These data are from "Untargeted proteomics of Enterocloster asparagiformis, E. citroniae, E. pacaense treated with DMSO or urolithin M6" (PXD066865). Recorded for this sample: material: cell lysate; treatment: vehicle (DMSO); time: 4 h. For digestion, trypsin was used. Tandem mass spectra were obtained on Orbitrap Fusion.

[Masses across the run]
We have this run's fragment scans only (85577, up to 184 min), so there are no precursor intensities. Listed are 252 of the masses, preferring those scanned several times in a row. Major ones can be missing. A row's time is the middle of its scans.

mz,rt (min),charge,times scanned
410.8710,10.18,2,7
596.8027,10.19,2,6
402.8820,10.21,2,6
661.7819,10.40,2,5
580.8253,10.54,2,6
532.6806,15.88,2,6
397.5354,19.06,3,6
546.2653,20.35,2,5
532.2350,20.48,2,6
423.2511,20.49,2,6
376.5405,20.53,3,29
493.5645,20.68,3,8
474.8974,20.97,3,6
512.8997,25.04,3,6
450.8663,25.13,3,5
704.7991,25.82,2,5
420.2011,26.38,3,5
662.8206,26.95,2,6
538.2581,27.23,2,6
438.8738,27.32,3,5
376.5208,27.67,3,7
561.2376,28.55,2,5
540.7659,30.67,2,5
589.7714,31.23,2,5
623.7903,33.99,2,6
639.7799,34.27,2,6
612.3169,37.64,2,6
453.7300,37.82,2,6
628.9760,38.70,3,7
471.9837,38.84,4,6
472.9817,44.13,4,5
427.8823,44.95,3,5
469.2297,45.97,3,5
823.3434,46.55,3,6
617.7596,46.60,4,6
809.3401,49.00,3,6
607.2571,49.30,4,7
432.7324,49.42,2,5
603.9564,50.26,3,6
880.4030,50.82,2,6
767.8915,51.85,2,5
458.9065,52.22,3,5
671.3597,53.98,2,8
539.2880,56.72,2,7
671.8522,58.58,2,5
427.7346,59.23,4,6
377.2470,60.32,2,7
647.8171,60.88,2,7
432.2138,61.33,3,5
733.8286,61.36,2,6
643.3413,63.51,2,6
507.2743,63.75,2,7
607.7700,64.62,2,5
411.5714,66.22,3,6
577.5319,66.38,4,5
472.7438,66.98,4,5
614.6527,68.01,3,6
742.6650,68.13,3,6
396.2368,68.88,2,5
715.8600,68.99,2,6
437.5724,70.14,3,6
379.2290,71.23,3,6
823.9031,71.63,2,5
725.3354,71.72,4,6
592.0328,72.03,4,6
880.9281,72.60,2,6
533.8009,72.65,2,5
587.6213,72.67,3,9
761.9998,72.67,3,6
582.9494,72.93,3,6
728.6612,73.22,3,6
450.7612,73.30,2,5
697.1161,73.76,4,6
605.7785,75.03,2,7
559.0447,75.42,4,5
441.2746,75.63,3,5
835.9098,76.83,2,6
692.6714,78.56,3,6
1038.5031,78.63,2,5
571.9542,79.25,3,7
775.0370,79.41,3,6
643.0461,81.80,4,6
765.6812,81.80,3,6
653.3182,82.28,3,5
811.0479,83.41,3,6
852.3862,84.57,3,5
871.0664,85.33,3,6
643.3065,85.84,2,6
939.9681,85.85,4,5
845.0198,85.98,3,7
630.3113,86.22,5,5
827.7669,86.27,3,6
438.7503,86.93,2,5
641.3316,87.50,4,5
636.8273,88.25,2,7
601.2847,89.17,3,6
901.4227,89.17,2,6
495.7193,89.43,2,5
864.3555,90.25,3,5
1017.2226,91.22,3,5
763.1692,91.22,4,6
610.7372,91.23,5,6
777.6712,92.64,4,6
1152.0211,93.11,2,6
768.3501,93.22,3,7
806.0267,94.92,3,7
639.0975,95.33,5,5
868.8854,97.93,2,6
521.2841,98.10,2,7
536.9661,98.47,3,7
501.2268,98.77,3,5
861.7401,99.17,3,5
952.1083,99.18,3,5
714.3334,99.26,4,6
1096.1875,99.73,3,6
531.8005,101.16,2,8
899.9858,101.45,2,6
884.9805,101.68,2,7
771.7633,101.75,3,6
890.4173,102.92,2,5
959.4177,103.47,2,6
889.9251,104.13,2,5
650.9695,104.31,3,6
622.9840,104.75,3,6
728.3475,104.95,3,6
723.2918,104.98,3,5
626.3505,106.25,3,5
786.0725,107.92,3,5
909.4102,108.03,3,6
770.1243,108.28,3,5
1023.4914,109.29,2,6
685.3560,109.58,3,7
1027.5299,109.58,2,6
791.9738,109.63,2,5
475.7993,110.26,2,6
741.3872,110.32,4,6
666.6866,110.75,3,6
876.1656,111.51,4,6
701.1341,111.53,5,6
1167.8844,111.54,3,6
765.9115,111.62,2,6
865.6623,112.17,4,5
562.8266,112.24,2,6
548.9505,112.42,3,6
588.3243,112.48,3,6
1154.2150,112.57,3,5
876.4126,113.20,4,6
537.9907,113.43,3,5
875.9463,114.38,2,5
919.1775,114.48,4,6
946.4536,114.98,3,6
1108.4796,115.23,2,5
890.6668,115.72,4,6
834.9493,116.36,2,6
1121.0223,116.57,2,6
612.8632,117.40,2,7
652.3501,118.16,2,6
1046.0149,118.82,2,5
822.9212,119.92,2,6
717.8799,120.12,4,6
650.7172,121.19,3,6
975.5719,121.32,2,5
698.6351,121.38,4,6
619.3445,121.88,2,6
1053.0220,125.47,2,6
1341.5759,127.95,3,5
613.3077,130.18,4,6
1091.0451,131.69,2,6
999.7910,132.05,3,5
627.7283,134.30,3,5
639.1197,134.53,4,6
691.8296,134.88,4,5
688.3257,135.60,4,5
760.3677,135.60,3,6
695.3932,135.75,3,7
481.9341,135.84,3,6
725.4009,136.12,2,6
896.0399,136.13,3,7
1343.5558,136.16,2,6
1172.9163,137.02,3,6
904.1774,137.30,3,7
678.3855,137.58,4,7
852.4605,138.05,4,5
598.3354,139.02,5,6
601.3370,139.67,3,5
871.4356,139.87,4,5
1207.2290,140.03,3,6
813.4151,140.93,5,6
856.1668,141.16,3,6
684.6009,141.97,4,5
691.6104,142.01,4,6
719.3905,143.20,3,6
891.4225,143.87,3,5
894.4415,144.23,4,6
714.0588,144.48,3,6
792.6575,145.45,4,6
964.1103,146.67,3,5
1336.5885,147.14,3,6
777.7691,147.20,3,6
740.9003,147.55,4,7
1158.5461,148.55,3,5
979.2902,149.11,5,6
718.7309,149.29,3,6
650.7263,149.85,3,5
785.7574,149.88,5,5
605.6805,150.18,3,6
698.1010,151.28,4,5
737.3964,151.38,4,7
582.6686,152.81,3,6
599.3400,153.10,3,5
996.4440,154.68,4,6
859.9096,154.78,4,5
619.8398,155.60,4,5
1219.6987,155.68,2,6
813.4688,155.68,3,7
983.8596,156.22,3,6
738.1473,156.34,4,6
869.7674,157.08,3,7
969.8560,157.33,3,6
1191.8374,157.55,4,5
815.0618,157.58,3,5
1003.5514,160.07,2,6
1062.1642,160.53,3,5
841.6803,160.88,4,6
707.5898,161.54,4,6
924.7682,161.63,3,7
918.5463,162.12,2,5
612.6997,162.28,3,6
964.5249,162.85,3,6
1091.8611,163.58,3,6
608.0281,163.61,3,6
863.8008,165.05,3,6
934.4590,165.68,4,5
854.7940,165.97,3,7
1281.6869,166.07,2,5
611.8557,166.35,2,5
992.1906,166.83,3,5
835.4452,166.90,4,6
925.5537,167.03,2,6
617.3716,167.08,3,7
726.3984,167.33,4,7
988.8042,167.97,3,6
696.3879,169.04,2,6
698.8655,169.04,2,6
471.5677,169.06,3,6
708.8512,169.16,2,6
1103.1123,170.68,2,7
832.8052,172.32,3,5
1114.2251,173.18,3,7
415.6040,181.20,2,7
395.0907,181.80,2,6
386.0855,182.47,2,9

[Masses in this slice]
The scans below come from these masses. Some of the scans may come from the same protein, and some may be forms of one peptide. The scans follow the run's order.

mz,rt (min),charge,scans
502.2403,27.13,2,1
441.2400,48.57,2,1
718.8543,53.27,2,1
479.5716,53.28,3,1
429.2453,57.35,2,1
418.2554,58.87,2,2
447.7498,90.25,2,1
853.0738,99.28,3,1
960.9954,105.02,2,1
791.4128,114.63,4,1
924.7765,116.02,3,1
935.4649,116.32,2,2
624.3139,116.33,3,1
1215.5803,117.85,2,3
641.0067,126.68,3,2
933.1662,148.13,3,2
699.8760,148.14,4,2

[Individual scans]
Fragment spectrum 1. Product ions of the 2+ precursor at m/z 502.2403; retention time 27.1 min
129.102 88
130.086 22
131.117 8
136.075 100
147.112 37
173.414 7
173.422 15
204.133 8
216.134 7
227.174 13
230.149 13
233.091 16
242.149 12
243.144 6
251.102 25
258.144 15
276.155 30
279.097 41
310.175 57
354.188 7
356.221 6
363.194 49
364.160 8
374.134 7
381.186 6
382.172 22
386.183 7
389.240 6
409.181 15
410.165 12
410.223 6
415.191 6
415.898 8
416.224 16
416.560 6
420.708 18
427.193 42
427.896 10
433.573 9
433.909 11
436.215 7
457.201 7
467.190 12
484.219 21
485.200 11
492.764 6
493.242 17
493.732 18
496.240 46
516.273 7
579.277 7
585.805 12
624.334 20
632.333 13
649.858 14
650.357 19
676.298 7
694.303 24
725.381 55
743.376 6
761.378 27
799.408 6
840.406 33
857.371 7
What it could be: {"YDTKGEYK": "99%"}
From: NPCBM/NEW2 domain-containing protein (WMQ36_12530, A0ABV1D7U0, Enterocloster hominis)
Peak labels:
m/z 136.08: imm Y
m/z 129.10: y1-H2O+
m/z 310.18: y2+
m/z 725.38: y6+
m/z 363.19: y6++
m/z 496.24: y4+
m/z 279.10: b2+
m/z 147.11: y1+
m/z 840.41: y7+
m/z 251.10: a2+
m/z 694.30: b6+
m/z 130.09: y1-NH3+
m/z 624.33: y5+
m/z 420.71: y7++
m/z 230.15: internal TK
m/z 857.37: b7+
m/z 676.30: b6-H2O+
m/z 354.19: y6-H2O++

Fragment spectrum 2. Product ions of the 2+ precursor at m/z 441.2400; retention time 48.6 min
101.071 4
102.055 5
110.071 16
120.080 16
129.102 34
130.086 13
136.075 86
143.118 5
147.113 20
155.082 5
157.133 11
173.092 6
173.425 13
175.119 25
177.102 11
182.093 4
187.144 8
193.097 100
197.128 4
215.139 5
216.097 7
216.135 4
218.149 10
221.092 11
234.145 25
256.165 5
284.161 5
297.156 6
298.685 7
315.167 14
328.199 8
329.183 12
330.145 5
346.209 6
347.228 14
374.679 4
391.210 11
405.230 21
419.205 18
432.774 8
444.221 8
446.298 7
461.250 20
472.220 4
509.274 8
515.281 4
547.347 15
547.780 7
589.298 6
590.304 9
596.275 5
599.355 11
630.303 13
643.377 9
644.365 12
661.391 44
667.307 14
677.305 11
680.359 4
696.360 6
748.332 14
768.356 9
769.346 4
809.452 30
What it could be: {"GYNTVISK": "95%"}
From: Zinc-ribbon domain-containing protein (CLOSTASPAR_03546, C0D2Q7, [Clostridium] asparagiforme)
Peak labels:
m/z 193.10: a2+
m/z 136.08: imm Y
m/z 661.39: y6+
m/z 129.10: y1-H2O+
m/z 234.15: y2+
m/z 147.11: y1+
m/z 547.35: y5+
m/z 315.17: internal NTV
m/z 347.23: y3+
m/z 130.09: y1-NH3+
m/z 644.37: y6-NH3+
m/z 221.09: b2+
m/z 643.38: y6-H2O+
m/z 446.30: y4+
m/z 216.10: internal NT
m/z 297.16: internal NTV-H2O
m/z 215.14: y4-NH3++
m/z 216.14: y2-H2O+

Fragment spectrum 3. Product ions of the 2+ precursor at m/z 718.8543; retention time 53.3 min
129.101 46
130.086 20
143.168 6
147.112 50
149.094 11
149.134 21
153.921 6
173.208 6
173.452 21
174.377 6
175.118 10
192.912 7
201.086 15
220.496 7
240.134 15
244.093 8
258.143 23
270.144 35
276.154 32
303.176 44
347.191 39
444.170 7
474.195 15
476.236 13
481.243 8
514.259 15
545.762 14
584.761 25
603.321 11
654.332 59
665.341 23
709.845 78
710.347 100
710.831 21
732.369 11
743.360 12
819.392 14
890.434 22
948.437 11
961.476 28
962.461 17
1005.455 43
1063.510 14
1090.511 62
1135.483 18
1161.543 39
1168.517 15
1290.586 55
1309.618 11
What it could be: {"ELRDQTFAEAEK": "99%"}
From: Zinc-ribbon domain-containing protein (CLOSTASPAR_03546, C0D2Q7, [Clostridium] asparagiforme)
Peak labels:
m/z 710.35: precursor-NH3++
m/z 709.85: precursor-H2O++
m/z 1090.51: b9+
m/z 654.33: y11++
m/z 1290.59: b11+
m/z 147.11: y1+
m/z 129.10: y1-H2O+
m/z 347.19: y3+
m/z 1161.54: b10+
m/z 276.15: y2+
m/z 961.48: b8+
m/z 258.14: y2-H2O+
m/z 890.43: b7+
m/z 130.09: y1-NH3+
m/z 201.09: internal AE
m/z 514.26: b4+
m/z 545.76: b9++
m/z 476.24: y4+
m/z 743.36: b6+
m/z 244.09: internal DQ
m/z 481.24: b8++

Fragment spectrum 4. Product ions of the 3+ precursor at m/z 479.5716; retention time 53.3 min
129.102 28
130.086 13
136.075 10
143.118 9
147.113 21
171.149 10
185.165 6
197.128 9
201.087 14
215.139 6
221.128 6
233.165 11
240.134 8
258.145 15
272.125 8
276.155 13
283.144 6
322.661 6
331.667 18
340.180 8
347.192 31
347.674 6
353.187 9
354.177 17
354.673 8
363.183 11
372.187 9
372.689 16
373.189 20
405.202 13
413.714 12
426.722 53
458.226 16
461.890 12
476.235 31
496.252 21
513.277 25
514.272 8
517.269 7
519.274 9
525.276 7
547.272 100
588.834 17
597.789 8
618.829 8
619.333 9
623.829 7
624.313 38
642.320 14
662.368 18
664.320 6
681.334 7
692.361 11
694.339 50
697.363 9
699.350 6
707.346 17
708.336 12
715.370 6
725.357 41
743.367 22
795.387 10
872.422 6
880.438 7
Same neutral mass as scan 3, at another charge and at about the same time. Shared peaks include scan 3's b6+, y1+, y2+, y3+ and y4+.
What it could be: {"ELRDQTFAEAEK": "99%"}
From: Zinc-ribbon domain-containing protein (CLOSTASPAR_03546, C0D2Q7, [Clostridium] asparagiforme)
Peak labels:
m/z 547.27: y5+
m/z 694.34: y6+
m/z 725.36: b6-H2O+
m/z 624.31: b5-H2O+
m/z 347.19: y3+
m/z 476.24: y4+
m/z 129.10: y1-H2O+
m/z 513.28: internal LRDQ
m/z 743.37: b6+
m/z 496.25: b4-H2O+
m/z 147.11: y1+
m/z 458.23: y4-H2O+
m/z 258.15: y2-H2O+
m/z 642.32: b5+
m/z 201.09: internal AE
m/z 130.09: y1-NH3+
m/z 276.16: y2+
m/z 363.18: b6-H2O++
m/z 795.39: y7+
m/z 372.19: b6++
m/z 272.13: internal AEA
m/z 597.79: y10++
m/z 872.42: b7-H2O+
m/z 715.37: a6+
m/z 347.67: y6++
m/z 215.14: a2+

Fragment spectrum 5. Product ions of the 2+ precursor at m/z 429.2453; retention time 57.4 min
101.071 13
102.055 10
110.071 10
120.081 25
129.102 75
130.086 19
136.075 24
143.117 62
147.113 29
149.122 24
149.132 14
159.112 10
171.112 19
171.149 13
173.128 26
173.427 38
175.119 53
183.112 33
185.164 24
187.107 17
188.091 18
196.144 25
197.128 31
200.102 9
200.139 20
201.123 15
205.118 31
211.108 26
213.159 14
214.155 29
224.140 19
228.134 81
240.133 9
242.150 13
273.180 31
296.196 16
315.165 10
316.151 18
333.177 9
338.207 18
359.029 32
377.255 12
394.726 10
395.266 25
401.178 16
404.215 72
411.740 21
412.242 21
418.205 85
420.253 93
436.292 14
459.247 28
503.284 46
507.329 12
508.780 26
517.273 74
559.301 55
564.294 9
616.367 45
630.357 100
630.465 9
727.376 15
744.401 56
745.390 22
What it could be: {"LNLVNER": "90%"}
From: Single-stranded-DNA-specific exonuclease RecJ (recJ, C0D7W5, [Clostridium] asparagiforme)
Peak labels:
m/z 630.36: y5+
m/z 418.21: y3+
m/z 228.13: b2+
m/z 517.27: y4+
m/z 744.40: y6+
m/z 175.12: y1+
m/z 211.11: b2-NH3+
m/z 200.14: a2+
m/z 401.18: y3-NH3+
m/z 727.38: y6-NH3+
m/z 102.06: imm E

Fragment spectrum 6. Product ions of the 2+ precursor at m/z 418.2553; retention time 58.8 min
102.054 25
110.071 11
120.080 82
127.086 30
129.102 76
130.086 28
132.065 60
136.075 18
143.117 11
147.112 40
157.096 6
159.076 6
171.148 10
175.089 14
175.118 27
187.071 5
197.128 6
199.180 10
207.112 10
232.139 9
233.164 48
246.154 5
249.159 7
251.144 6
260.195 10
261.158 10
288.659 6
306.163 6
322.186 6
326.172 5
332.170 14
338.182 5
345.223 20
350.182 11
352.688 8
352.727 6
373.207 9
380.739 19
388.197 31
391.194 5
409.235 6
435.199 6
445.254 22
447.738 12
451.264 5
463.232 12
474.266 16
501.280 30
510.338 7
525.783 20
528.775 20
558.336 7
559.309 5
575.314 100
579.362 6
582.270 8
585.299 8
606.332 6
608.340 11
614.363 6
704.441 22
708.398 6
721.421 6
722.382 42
What it could be: none found

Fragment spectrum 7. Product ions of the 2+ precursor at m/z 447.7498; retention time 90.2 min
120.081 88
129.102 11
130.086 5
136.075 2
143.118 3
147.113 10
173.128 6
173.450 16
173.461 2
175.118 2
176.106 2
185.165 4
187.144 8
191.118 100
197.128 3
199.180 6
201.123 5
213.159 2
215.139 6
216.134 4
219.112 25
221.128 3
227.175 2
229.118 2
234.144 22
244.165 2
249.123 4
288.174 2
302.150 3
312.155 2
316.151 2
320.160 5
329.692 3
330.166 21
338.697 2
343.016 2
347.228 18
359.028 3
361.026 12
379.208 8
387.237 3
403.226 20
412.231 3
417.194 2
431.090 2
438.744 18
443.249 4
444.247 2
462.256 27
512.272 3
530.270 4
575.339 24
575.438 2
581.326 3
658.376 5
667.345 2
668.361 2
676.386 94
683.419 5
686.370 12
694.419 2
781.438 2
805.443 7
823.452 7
What it could be: {"AFTLDLSK": "99%"}
From: Zinc-ribbon domain-containing protein (CLOSTASPAR_03546, C0D2Q7, [Clostridium] asparagiforme)
Peak labels:
m/z 191.12: a2+
m/z 676.39: y6+
m/z 120.08: imm F
m/z 462.26: y4+
m/z 219.11: b2+
m/z 575.34: y5+
m/z 234.14: y2+
m/z 330.17: internal TLD
m/z 403.23: y7-H2O++
m/z 438.74: precursor-H2O++
m/z 347.23: y3+
m/z 129.10: y1-H2O+
m/z 147.11: y1+
m/z 187.14: internal TL-CO
m/z 805.44: y7-H2O+
m/z 823.45: y7+
m/z 173.13: internal LS-CO
m/z 215.14: internal TL
m/z 130.09: y1-NH3+
m/z 658.38: y6-H2O+
m/z 201.12: internal LS
m/z 320.16: b3+
m/z 249.12: internal FT
m/z 216.13: y2-H2O+
m/z 443.25: internal TLDL
m/z 221.13: internal FT-CO
m/z 329.69: y6-H2O++
m/z 302.15: b3-H2O+
m/z 197.13: internal TL-H2O
m/z 412.23: y7++
m/z 444.25: y4-H2O+
m/z 288.17: y5++
m/z 229.12: internal LD
m/z 338.70: y6++
m/z 312.16: internal TLD-H2O
m/z 316.15: internal DLS

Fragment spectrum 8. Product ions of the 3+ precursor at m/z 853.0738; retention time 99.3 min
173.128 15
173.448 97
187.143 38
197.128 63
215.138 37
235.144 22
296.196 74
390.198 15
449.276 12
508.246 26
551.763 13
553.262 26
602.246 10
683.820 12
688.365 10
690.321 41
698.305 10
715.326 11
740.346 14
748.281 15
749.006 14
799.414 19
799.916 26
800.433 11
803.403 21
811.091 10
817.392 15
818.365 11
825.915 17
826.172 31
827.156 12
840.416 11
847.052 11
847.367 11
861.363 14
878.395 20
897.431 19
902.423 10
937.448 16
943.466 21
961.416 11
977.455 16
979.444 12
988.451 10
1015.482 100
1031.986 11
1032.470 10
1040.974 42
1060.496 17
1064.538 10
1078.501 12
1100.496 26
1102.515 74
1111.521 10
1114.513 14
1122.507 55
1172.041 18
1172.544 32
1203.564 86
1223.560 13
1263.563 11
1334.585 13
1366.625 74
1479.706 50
What it could be: {"ITVYGDNDTVLYTSPDIHYNEK": "99%"}
From: NPCBM/NEW2 domain-containing protein (WMQ36_12530, A0ABV1D7U0, Enterocloster hominis)
Peak labels:
m/z 1015.48: y8+
m/z 1203.56: y10+
m/z 1366.63: y11+
m/z 1102.52: y9+
m/z 296.20: b3-H2O+
m/z 197.13: b2-H2O+
m/z 1122.51: y19++
m/z 1479.71: y12+
m/z 1040.97: y18++
m/z 690.32: y5+
m/z 187.14: a2+
m/z 215.14: b2+
m/z 1172.54: y20++ 13C
m/z 553.26: y4+
m/z 508.25: y8++
m/z 803.40: y6+
m/z 878.40: b8+
m/z 1172.04: y20++
m/z 1060.50: b10-H2O+
m/z 390.20: y3+
m/z 861.36: b8-NH3+
m/z 551.76: y9++
m/z 683.82: y11++
m/z 979.44: b9+
m/z 1078.50: b10+
m/z 840.42: y14++
m/z 961.42: b9-H2O+
m/z 1032.47: y18-NH3++

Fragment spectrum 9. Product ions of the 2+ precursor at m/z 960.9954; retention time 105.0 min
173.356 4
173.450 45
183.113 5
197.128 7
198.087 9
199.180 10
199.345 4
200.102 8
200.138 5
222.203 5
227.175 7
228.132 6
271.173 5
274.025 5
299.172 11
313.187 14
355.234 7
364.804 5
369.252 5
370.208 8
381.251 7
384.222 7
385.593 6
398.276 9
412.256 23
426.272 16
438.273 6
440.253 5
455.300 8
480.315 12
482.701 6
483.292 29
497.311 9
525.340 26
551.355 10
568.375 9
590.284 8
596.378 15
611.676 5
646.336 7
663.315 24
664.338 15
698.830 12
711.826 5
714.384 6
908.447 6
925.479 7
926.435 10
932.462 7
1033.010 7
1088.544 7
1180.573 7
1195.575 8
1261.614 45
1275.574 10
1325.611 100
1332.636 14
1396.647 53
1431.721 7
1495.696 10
What it could be: {"LLAGAVAPSSQFDSALM[Oxidation]AR": "90%"}
From: NPCBM/NEW2 domain-containing protein (WMQ36_12530, A0ABV1D7U0, Enterocloster hominis)
Peak labels:
m/z 1325.61: y12+
m/z 1396.65: y13+
m/z 1261.61: y12-CH4SO+
m/z 525.34: b6+
m/z 663.32: y12++
m/z 426.27: b5+
m/z 664.34: y6+
m/z 596.38: b7+
m/z 313.19: internal LAGA
m/z 698.83: y13++
m/z 299.17: internal AGAV
m/z 926.44: y8+
m/z 1495.70: y14+
m/z 199.18: a2+
m/z 398.28: a5+
m/z 200.10: internal AGA
m/z 1431.72: y14-CH4SO+
m/z 646.34: y6-H2O+
m/z 355.23: b4+
m/z 227.18: b2+
m/z 228.13: internal GAV

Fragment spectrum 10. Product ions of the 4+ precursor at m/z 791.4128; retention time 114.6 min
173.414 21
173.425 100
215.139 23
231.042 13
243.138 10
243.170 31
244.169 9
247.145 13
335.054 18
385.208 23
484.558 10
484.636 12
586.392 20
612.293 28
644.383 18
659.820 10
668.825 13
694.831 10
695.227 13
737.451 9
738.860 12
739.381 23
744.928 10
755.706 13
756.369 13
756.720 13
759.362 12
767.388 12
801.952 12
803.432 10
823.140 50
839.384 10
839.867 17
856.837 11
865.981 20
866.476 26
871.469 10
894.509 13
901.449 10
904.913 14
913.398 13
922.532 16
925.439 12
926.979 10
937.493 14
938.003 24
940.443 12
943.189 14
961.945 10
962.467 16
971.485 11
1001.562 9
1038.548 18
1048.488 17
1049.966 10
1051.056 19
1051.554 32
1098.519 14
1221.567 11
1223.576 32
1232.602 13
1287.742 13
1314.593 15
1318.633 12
What it could be: not identified

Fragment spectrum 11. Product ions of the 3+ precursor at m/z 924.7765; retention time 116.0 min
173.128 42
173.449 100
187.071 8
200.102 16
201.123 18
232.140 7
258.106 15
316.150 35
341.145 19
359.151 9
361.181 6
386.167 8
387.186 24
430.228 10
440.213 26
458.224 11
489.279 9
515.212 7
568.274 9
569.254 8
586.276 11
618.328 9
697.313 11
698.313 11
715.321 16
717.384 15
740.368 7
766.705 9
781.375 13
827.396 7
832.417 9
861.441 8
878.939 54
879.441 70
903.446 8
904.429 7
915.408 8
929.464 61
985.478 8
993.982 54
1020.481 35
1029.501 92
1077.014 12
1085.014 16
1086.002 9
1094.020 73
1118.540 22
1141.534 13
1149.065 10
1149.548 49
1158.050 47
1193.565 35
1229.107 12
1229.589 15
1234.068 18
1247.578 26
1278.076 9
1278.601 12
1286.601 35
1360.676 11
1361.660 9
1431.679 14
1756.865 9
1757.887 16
What it could be: {"TVDAAQEAETPVEALESGAADVEKEGR": "99%"}
From: Zinc-ribbon domain-containing protein (CLOSTASPAR_03546, C0D2Q7, [Clostridium] asparagiforme)
Peak labels:
m/z 1029.50: y20++
m/z 1094.02: y21++
m/z 879.44: y17++ 13C
m/z 929.46: y18++
m/z 878.94: y17++
m/z 993.98: y19++
m/z 1149.55: y22-NH3++
m/z 1158.05: y22++
m/z 173.13: a2+
m/z 1286.60: y25++
m/z 316.15: b3+
m/z 1193.57: y23++
m/z 1020.48: y20-H2O++
m/z 440.21: b5-H2O+
m/z 1247.58: y12+
m/z 387.19: b4+
m/z 1118.54: y11+
m/z 201.12: b2+
m/z 1085.01: y21-H2O++
m/z 715.32: b7+
m/z 200.10: internal AQ
m/z 717.38: y6+
m/z 1229.59: y12-H2O+
m/z 258.11: internal QE
m/z 1431.68: y14+
m/z 1229.11: y24++
m/z 586.28: b6+
m/z 697.31: b7-H2O+
m/z 458.22: b5+
m/z 1360.68: y13+
m/z 1149.07: y22-H2O++
m/z 430.23: a5+
m/z 489.28: y4+
m/z 832.42: y7+
m/z 618.33: y5+
m/z 1756.87: y17+
m/z 568.27: b6-H2O+
m/z 1278.08: y25-NH3++
m/z 386.17: internal DAAQ
m/z 903.45: y8+
m/z 985.48: y19-NH3++
m/z 915.41: b9+
m/z 187.07: internal DA
m/z 569.25: b6-NH3+
m/z 232.14: y2+
m/z 361.18: y3+

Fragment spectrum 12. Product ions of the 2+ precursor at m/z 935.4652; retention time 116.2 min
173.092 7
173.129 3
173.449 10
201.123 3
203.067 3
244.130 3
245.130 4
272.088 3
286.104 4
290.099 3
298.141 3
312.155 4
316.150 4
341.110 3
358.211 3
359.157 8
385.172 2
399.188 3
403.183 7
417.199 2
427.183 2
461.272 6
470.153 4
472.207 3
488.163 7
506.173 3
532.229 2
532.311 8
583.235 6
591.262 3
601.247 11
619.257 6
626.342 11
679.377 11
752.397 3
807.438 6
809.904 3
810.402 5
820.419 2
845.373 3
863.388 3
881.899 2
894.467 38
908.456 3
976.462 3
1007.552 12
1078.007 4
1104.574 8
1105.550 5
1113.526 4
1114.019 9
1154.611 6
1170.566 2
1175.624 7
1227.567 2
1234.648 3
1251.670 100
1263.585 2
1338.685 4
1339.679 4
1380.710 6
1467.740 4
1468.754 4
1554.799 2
What it could be: {"LSDSSEPFISQFAGSGLK": "99%"}
From: Zinc-ribbon domain-containing protein (CLOSTASPAR_03546, C0D2Q7, [Clostridium] asparagiforme)
Peak labels:
m/z 1251.67: y12+
m/z 894.47: y9+
m/z 1007.55: y10+
m/z 601.25: b6-H2O+
m/z 626.34: y12++
m/z 679.38: y7+
m/z 532.31: y6+
m/z 403.18: b4+
m/z 1154.61: y11+
m/z 1380.71: y13+
m/z 461.27: y5+
m/z 807.44: y8+
m/z 619.26: b6+
m/z 1468.75: y14+ 13C
m/z 1467.74: y14+
m/z 316.15: b3+
m/z 245.13: internal PF
m/z 863.39: b8+
m/z 1234.65: y12-NH3+
m/z 358.21: internal PFI
m/z 472.21: b5-H2O+
m/z 201.12: b2+
m/z 845.37: b8-H2O+
m/z 591.26: a6+
m/z 290.10: internal SDS
m/z 272.09: internal SDS-H2O
m/z 173.13: a2+
m/z 298.14: b3-H2O+
m/z 203.07: internal SD
m/z 976.46: b9+
m/z 385.17: b4-H2O+
m/z 1554.80: y15+

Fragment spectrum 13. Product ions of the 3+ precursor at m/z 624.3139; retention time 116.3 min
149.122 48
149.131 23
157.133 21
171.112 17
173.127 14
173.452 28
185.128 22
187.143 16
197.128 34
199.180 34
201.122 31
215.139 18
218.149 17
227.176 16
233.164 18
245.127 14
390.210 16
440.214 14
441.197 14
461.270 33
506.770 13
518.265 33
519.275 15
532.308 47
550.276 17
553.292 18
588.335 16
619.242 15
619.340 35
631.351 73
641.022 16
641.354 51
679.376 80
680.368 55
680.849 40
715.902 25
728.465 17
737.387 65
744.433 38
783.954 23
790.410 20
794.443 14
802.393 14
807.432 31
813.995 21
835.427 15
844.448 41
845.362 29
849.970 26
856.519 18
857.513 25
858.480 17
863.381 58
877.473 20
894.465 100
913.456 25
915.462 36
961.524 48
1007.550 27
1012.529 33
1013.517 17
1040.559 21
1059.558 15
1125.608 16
What it could be: {"LSDSSEPFISQFAGSGLK picked at isotope +1": "90%"}
From: Zinc-ribbon domain-containing protein (CLOSTASPAR_03546, C0D2Q7, [Clostridium] asparagiforme)
Peak labels:
m/z 894.47: y9+
m/z 679.38: y7+
m/z 863.38: b8+
m/z 532.31: y6+
m/z 461.27: y5+
m/z 201.12: b2+
m/z 807.43: y8+
m/z 845.36: b8-H2O+
m/z 1007.55: y10+
m/z 790.41: y8-NH3+
m/z 173.13: a2+

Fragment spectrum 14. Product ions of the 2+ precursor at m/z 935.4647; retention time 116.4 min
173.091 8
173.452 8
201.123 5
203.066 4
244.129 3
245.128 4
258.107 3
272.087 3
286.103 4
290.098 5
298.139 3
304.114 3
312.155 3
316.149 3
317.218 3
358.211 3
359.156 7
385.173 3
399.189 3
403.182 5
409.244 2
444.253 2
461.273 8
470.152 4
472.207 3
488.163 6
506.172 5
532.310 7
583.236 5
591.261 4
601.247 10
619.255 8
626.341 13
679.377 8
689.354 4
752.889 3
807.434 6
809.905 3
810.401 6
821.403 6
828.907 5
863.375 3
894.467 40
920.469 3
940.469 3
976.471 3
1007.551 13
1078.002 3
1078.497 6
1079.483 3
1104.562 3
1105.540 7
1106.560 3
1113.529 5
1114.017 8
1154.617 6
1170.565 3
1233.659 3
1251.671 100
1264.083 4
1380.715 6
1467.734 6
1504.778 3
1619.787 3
Same precursor as scan 12 and at about the same time. Shared peaks include scan 12's y8+, y9+, y10+, y11+, y12+, y12++, y13+ and y14+.
What it could be: {"LSDSSEPFISQFAGSGLK": "99%"}
From: Zinc-ribbon domain-containing protein (CLOSTASPAR_03546, C0D2Q7, [Clostridium] asparagiforme)
Peak labels:
m/z 1251.67: y12+
m/z 894.47: y9+
m/z 1007.55: y10+
m/z 626.34: y12++
m/z 601.25: b6-H2O+
m/z 619.26: b6+
m/z 461.27: y5+
m/z 679.38: y7+
m/z 532.31: y6+
m/z 1154.62: y11+
m/z 807.43: y8+
m/z 1380.72: y13+
m/z 1467.73: y14+
m/z 403.18: b4+
m/z 201.12: b2+
m/z 290.10: internal SDS
m/z 591.26: a6+
m/z 245.13: internal PF
m/z 203.07: internal SD
m/z 286.10: internal SSE-H2O
m/z 316.15: b3+
m/z 385.17: b4-H2O+
m/z 358.21: internal PFI
m/z 976.47: b9+
m/z 317.22: y3+
m/z 272.09: internal SDS-H2O
m/z 298.14: b3-H2O+
m/z 863.38: b8+
m/z 304.11: internal SSE
m/z 1233.66: y12-H2O+
m/z 472.21: b5-H2O+

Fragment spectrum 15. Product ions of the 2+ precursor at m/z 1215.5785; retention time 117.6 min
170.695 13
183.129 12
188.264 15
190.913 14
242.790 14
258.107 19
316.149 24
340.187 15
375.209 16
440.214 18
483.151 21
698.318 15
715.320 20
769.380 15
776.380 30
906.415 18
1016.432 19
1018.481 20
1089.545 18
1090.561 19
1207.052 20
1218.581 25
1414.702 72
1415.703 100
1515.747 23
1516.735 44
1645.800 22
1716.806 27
Relative to scan 11, the neutral mass is about 342.17 Da lighter. Recurring here: scan 11's b3+ and b7+. Moved by the same mass: that scan's y11+ to 776.38 (y8+ here), y17+ to 1414.70 (y14+ here).
What it could be: {"TVDAAQEAETPVEALESGAADVEK": "90%"}
From: Zinc-ribbon domain-containing protein (CLOSTASPAR_03546, C0D2Q7, [Clostridium] asparagiforme)
Peak labels:
m/z 1415.70: y14+ 13C
m/z 1414.70: y14+
m/z 776.38: y8+
m/z 1218.58: y12+
m/z 316.15: b3+
m/z 1515.75: y15+
m/z 715.32: b7+
m/z 1207.05: precursor-NH3++
m/z 258.11: internal DAA
m/z 440.21: b5-H2O+
m/z 1089.55: y11+

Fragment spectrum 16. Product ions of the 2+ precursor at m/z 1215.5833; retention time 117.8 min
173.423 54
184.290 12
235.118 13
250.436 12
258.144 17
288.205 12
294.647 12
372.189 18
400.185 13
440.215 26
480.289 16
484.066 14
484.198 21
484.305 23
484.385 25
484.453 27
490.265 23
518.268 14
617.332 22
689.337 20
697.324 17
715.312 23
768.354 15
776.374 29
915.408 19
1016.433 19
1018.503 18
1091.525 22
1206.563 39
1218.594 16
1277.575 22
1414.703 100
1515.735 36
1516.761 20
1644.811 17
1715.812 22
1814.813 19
The same precursor as scan 15 and at about the same time. Recurring here: that scan's b7+, y8+, y12+, y14+ and y15+.
What it could be: {"TVDAAQEAETPVEALESGAADVEK": "90%"}
From: Zinc-ribbon domain-containing protein (CLOSTASPAR_03546, C0D2Q7, [Clostridium] asparagiforme)
Peak labels:
m/z 1414.70: y14+
m/z 1206.56: precursor-H2O++
m/z 1515.74: y15+
m/z 776.37: y8+
m/z 440.22: b5-H2O+
m/z 715.31: b7+
m/z 1715.81: y17+
m/z 689.34: y7+
m/z 915.41: b9+
m/z 1016.43: b10+
m/z 1018.50: y10+
m/z 258.14: y2-H2O+
m/z 1644.81: y16+
m/z 697.32: b7-H2O+
m/z 1218.59: y12+
m/z 768.35: b8-H2O+

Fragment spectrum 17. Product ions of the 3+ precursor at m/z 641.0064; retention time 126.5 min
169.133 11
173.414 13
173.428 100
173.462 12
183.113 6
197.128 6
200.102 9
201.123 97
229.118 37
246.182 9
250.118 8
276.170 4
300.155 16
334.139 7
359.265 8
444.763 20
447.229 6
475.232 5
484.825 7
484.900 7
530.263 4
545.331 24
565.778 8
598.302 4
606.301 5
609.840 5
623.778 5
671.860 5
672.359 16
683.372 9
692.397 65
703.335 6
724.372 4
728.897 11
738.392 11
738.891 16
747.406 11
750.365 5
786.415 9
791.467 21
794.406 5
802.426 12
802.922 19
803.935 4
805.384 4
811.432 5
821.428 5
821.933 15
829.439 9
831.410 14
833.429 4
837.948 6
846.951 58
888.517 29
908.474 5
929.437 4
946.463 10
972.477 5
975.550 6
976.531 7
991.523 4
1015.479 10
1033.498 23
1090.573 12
What it could be: {"DLAQQFKDSPVFGELVK": "99%"}
From: Zinc-ribbon domain-containing protein (CLOSTASPAR_03546, C0D2Q7, [Clostridium] asparagiforme)
Peak labels:
m/z 201.12: a2+
m/z 692.40: y6+
m/z 846.95: y15++
m/z 229.12: b2+
m/z 888.52: y8+
m/z 545.33: y5+
m/z 1033.50: b9+
m/z 791.47: y7+
m/z 444.76: y8++
m/z 802.92: y14-NH3++
m/z 738.89: y13-NH3++
m/z 300.16: b3+
m/z 1090.57: y10+
m/z 802.43: y14-H2O++
m/z 738.39: y13-H2O++
m/z 747.41: y13++
m/z 169.13: internal PV-CO
m/z 946.46: b8+
m/z 1015.48: b9-H2O+
m/z 246.18: y2+
m/z 683.37: y12++
m/z 200.10: internal AQ
m/z 359.27: y3+
m/z 565.78: b10++
m/z 334.14: internal FGE
m/z 197.13: internal PV
m/z 703.34: b6+
m/z 837.95: y15-H2O++
m/z 975.55: y9+
m/z 811.43: y14++
m/z 475.23: internal AQQF
m/z 609.84: y11++
m/z 606.30: b11-H2O++
m/z 530.26: internal PVFGE
m/z 929.44: b8-NH3+
m/z 276.17: internal FK

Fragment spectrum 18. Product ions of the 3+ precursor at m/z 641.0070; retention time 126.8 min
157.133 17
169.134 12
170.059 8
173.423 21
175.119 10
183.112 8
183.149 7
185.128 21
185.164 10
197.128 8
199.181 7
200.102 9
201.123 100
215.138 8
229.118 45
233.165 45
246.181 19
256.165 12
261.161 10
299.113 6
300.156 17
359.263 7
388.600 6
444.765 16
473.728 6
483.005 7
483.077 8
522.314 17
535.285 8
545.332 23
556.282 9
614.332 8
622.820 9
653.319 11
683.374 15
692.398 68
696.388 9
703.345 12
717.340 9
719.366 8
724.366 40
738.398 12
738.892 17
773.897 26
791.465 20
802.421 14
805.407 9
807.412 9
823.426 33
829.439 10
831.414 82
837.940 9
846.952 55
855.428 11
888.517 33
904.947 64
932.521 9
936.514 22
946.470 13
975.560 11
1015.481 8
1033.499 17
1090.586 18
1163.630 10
Same precursor as scan 17 and at about the same time. Shared peaks include that scan's y6+, y7+, y8+, y8++, y9+, y10+, y12++ and y15++.
What it could be: {"DLAQQFKDSPVFGELVK": "99%"}
From: Zinc-ribbon domain-containing protein (CLOSTASPAR_03546, C0D2Q7, [Clostridium] asparagiforme)
Peak labels:
m/z 201.12: a2+
m/z 692.40: y6+
m/z 846.95: y15++
m/z 229.12: b2+
m/z 888.52: y8+
m/z 545.33: y5+
m/z 185.13: internal LA
m/z 791.47: y7+
m/z 246.18: y2+
m/z 1090.59: y10+
m/z 1033.50: b9+
m/z 157.13: internal LA-CO
m/z 300.16: b3+
m/z 738.89: y13-NH3++
m/z 444.77: y8++
m/z 683.37: y12++
m/z 802.42: y14-H2O++
m/z 946.47: b8+
m/z 738.40: y13-H2O++
m/z 169.13: internal PV-CO
m/z 703.35: b6+
m/z 975.56: y9+
m/z 837.94: y15-H2O++
m/z 200.10: internal AQ
m/z 556.28: b5+
m/z 1015.48: b9-H2O+
m/z 197.13: internal PV
m/z 359.26: y3+
m/z 473.73: b8++

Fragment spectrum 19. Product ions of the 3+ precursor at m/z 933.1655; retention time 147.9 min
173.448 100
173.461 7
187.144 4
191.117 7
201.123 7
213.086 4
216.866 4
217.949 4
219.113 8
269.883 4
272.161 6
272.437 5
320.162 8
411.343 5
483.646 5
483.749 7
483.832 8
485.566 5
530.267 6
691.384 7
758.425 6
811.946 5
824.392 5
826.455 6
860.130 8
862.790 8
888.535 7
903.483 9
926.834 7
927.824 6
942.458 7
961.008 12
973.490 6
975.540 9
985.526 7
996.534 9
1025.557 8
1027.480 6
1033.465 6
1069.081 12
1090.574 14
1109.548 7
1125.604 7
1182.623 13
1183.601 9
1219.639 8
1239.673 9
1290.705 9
What it could be: {"AFTLDLSKDLAQQFKDSPVFGELVK picked at isotope +1": "90%"}
From: Zinc-ribbon domain-containing protein (CLOSTASPAR_03546, C0D2Q7, [Clostridium] asparagiforme)
Peak labels:
m/z 1090.57: y10+
m/z 1182.62: y21++
m/z 961.01: y17++
m/z 975.54: y9+
m/z 903.48: y16++
m/z 320.16: b3+
m/z 219.11: b2+
m/z 1219.64: b22++
m/z 860.13: y23+++
m/z 926.83: precursor-H2O+++
m/z 191.12: a2+
m/z 888.54: y8+
m/z 973.49: b9-H2O+
m/z 530.27: b5-H2O+

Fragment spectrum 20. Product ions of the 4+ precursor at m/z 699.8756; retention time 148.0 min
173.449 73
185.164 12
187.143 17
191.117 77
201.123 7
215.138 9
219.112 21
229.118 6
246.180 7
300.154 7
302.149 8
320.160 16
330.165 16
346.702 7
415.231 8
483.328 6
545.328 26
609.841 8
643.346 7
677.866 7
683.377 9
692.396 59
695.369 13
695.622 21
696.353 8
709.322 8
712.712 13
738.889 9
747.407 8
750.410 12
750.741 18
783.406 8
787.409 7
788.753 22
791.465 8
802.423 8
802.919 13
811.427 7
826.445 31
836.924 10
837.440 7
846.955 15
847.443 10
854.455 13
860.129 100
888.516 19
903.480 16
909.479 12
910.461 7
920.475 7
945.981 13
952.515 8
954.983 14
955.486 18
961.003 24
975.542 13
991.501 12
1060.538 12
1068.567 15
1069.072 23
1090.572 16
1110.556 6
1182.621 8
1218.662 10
Against scan 18, this peptide measures about 875.47 Da heavier. Shared peaks include that scan's y5+, y6+, y7+, y8+, y9+, y10+, y12++ and y15++.
What it could be: {"AFTLDLSKDLAQQFKDSPVFGELVK": "99%"}
From: Zinc-ribbon domain-containing protein (CLOSTASPAR_03546, C0D2Q7, [Clostridium] asparagiforme)
Peak labels:
m/z 860.13: y23+++
m/z 191.12: a2+
m/z 692.40: y6+
m/z 826.45: y22+++
m/z 545.33: y5+
m/z 961.00: y17++
m/z 1069.07: y19++ 13C
m/z 788.75: y21+++
m/z 695.62: precursor-NH3++++
m/z 219.11: b2+
m/z 888.52: y8+
m/z 955.49: b17++ 13C
m/z 750.74: y20+++ 13C
m/z 187.14: internal TL-CO
m/z 330.17: internal TLD
m/z 320.16: b3+
m/z 903.48: y16++
m/z 1090.57: y10+
m/z 846.96: y15++
m/z 1068.57: y19++
m/z 954.98: b17++
m/z 945.98: b17-H2O++
m/z 712.71: y19+++
m/z 695.37: precursor-H2O++++
m/z 975.54: y9+
m/z 802.92: y14-NH3++
m/z 991.50: b9+
m/z 750.41: y20+++
m/z 1218.66: y11+
m/z 215.14: internal TL
m/z 738.89: y13-NH3++
m/z 683.38: y12++
m/z 415.23: b4-H2O+
m/z 302.15: b3-H2O+
m/z 1182.62: y21++
m/z 802.42: y14-H2O++
m/z 747.41: y13++
m/z 609.84: y11++
m/z 791.47: y7+
m/z 246.18: y2+
m/z 811.43: y14++
m/z 201.12: internal LS
m/z 643.35: b6-H2O+
m/z 346.70: y6++
m/z 300.15: internal DLA
m/z 229.12: internal LD

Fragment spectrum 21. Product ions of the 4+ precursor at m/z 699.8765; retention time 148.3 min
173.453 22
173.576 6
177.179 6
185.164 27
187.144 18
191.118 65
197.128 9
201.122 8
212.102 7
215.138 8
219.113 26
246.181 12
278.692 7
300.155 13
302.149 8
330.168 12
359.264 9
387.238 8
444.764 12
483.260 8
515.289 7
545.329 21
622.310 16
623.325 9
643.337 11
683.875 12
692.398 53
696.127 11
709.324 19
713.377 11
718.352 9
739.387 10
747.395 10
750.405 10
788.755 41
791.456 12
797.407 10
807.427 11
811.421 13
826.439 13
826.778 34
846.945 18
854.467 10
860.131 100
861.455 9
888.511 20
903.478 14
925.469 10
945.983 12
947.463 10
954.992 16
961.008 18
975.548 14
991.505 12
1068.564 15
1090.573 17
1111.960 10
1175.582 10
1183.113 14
Same precursor as scan 20 and at about the same time. Recurring here: scan 20's y15++, y16++, y17++, y19++, y20+++, y21+++, y22+++ and y23+++.
What it could be: {"AFTLDLSKDLAQQFKDSPVFGELVK": "99%"}
From: Zinc-ribbon domain-containing protein (CLOSTASPAR_03546, C0D2Q7, [Clostridium] asparagiforme)
Peak labels:
m/z 860.13: y23+++
m/z 191.12: a2+
m/z 692.40: y6+
m/z 788.76: y21+++
m/z 826.78: y22+++ 13C
m/z 219.11: b2+
m/z 545.33: y5+
m/z 888.51: y8+
m/z 961.01: y17++
m/z 846.95: y15++
m/z 187.14: internal TL-CO
m/z 1090.57: y10+
m/z 954.99: b17++
m/z 1068.56: y19++
m/z 975.55: y9+
m/z 903.48: y16++
m/z 826.44: y22+++
m/z 300.16: internal DLA
m/z 811.42: y14++
m/z 945.98: b17-H2O++
m/z 444.76: y8++
m/z 246.18: y2+
m/z 791.46: y7+
m/z 991.51: b9+
m/z 643.34: b6-H2O+
m/z 747.40: y13++
m/z 750.41: y20+++
m/z 197.13: internal PV
m/z 359.26: y3+
m/z 201.12: internal LS
m/z 215.14: internal TL
m/z 302.15: b3-H2O+
m/z 387.24: y7-H2O++

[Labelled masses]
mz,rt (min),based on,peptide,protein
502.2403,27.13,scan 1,YDTKGEYK,NPCBM/NEW2 domain-containing protein (A0ABV1D7U0)
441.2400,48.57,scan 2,GYNTVISK,Zinc-ribbon domain-containing protein (C0D2Q7)
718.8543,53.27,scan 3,ELRDQTFAEAEK,Zinc-ribbon domain-containing protein (C0D2Q7)
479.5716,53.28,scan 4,ELRDQTFAEAEK,Zinc-ribbon domain-containing protein (C0D2Q7)
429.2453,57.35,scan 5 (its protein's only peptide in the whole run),LNLVNER,recJ (rests on one peptide)
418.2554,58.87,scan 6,not assigned,-
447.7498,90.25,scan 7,AFTLDLSK,Zinc-ribbon domain-containing protein (C0D2Q7)
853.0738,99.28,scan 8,ITVYGDNDTVLYTSPDIHYNEK,NPCBM/NEW2 domain-containing protein (A0ABV1D7U0)
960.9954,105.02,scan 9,LLAGAVAPSSQFDSALM[Oxidation]AR,NPCBM/NEW2 domain-containing protein (A0ABV1D7U0)
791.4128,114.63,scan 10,not assigned,-
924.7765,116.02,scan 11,TVDAAQEAETPVEALESGAADVEKEGR,Zinc-ribbon domain-containing protein (C0D2Q7)
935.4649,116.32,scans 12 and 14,LSDSSEPFISQFAGSGLK,Zinc-ribbon domain-containing protein (C0D2Q7)
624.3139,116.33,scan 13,LSDSSEPFISQFAGSGLK picked at isotope +1,Zinc-ribbon domain-containing protein (C0D2Q7)
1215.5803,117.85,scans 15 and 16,TVDAAQEAETPVEALESGAADVEK,Zinc-ribbon domain-containing protein (C0D2Q7)
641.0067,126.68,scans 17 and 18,DLAQQFKDSPVFGELVK,Zinc-ribbon domain-containing protein (C0D2Q7)
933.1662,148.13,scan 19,AFTLDLSKDLAQQFKDSPVFGELVK picked at isotope +1,Zinc-ribbon domain-containing protein (C0D2Q7)
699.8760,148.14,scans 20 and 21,AFTLDLSKDLAQQFKDSPVFGELVK,Zinc-ribbon domain-containing protein (C0D2Q7)

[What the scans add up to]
- Scans 1, 8 and 9: 3 peptides of NPCBM/NEW2 domain-containing protein (WMQ36_12530, A0ABV1D7U0, Enterocloster hominis). These scans cover residues 183-231 of its 271 residues.
- Scans 2, 3, 4, 7, 11, 12, 13, 14, 15, 16, 17, 18, 19, 20 and 21: 8 peptides of Zinc-ribbon domain-containing protein (CLOSTASPAR_03546, C0D2Q7, [Clostridium] asparagiforme). These scans cover residues 90-116, 306-323, 371-395, 467-474 and 524-535 of its 749 residues.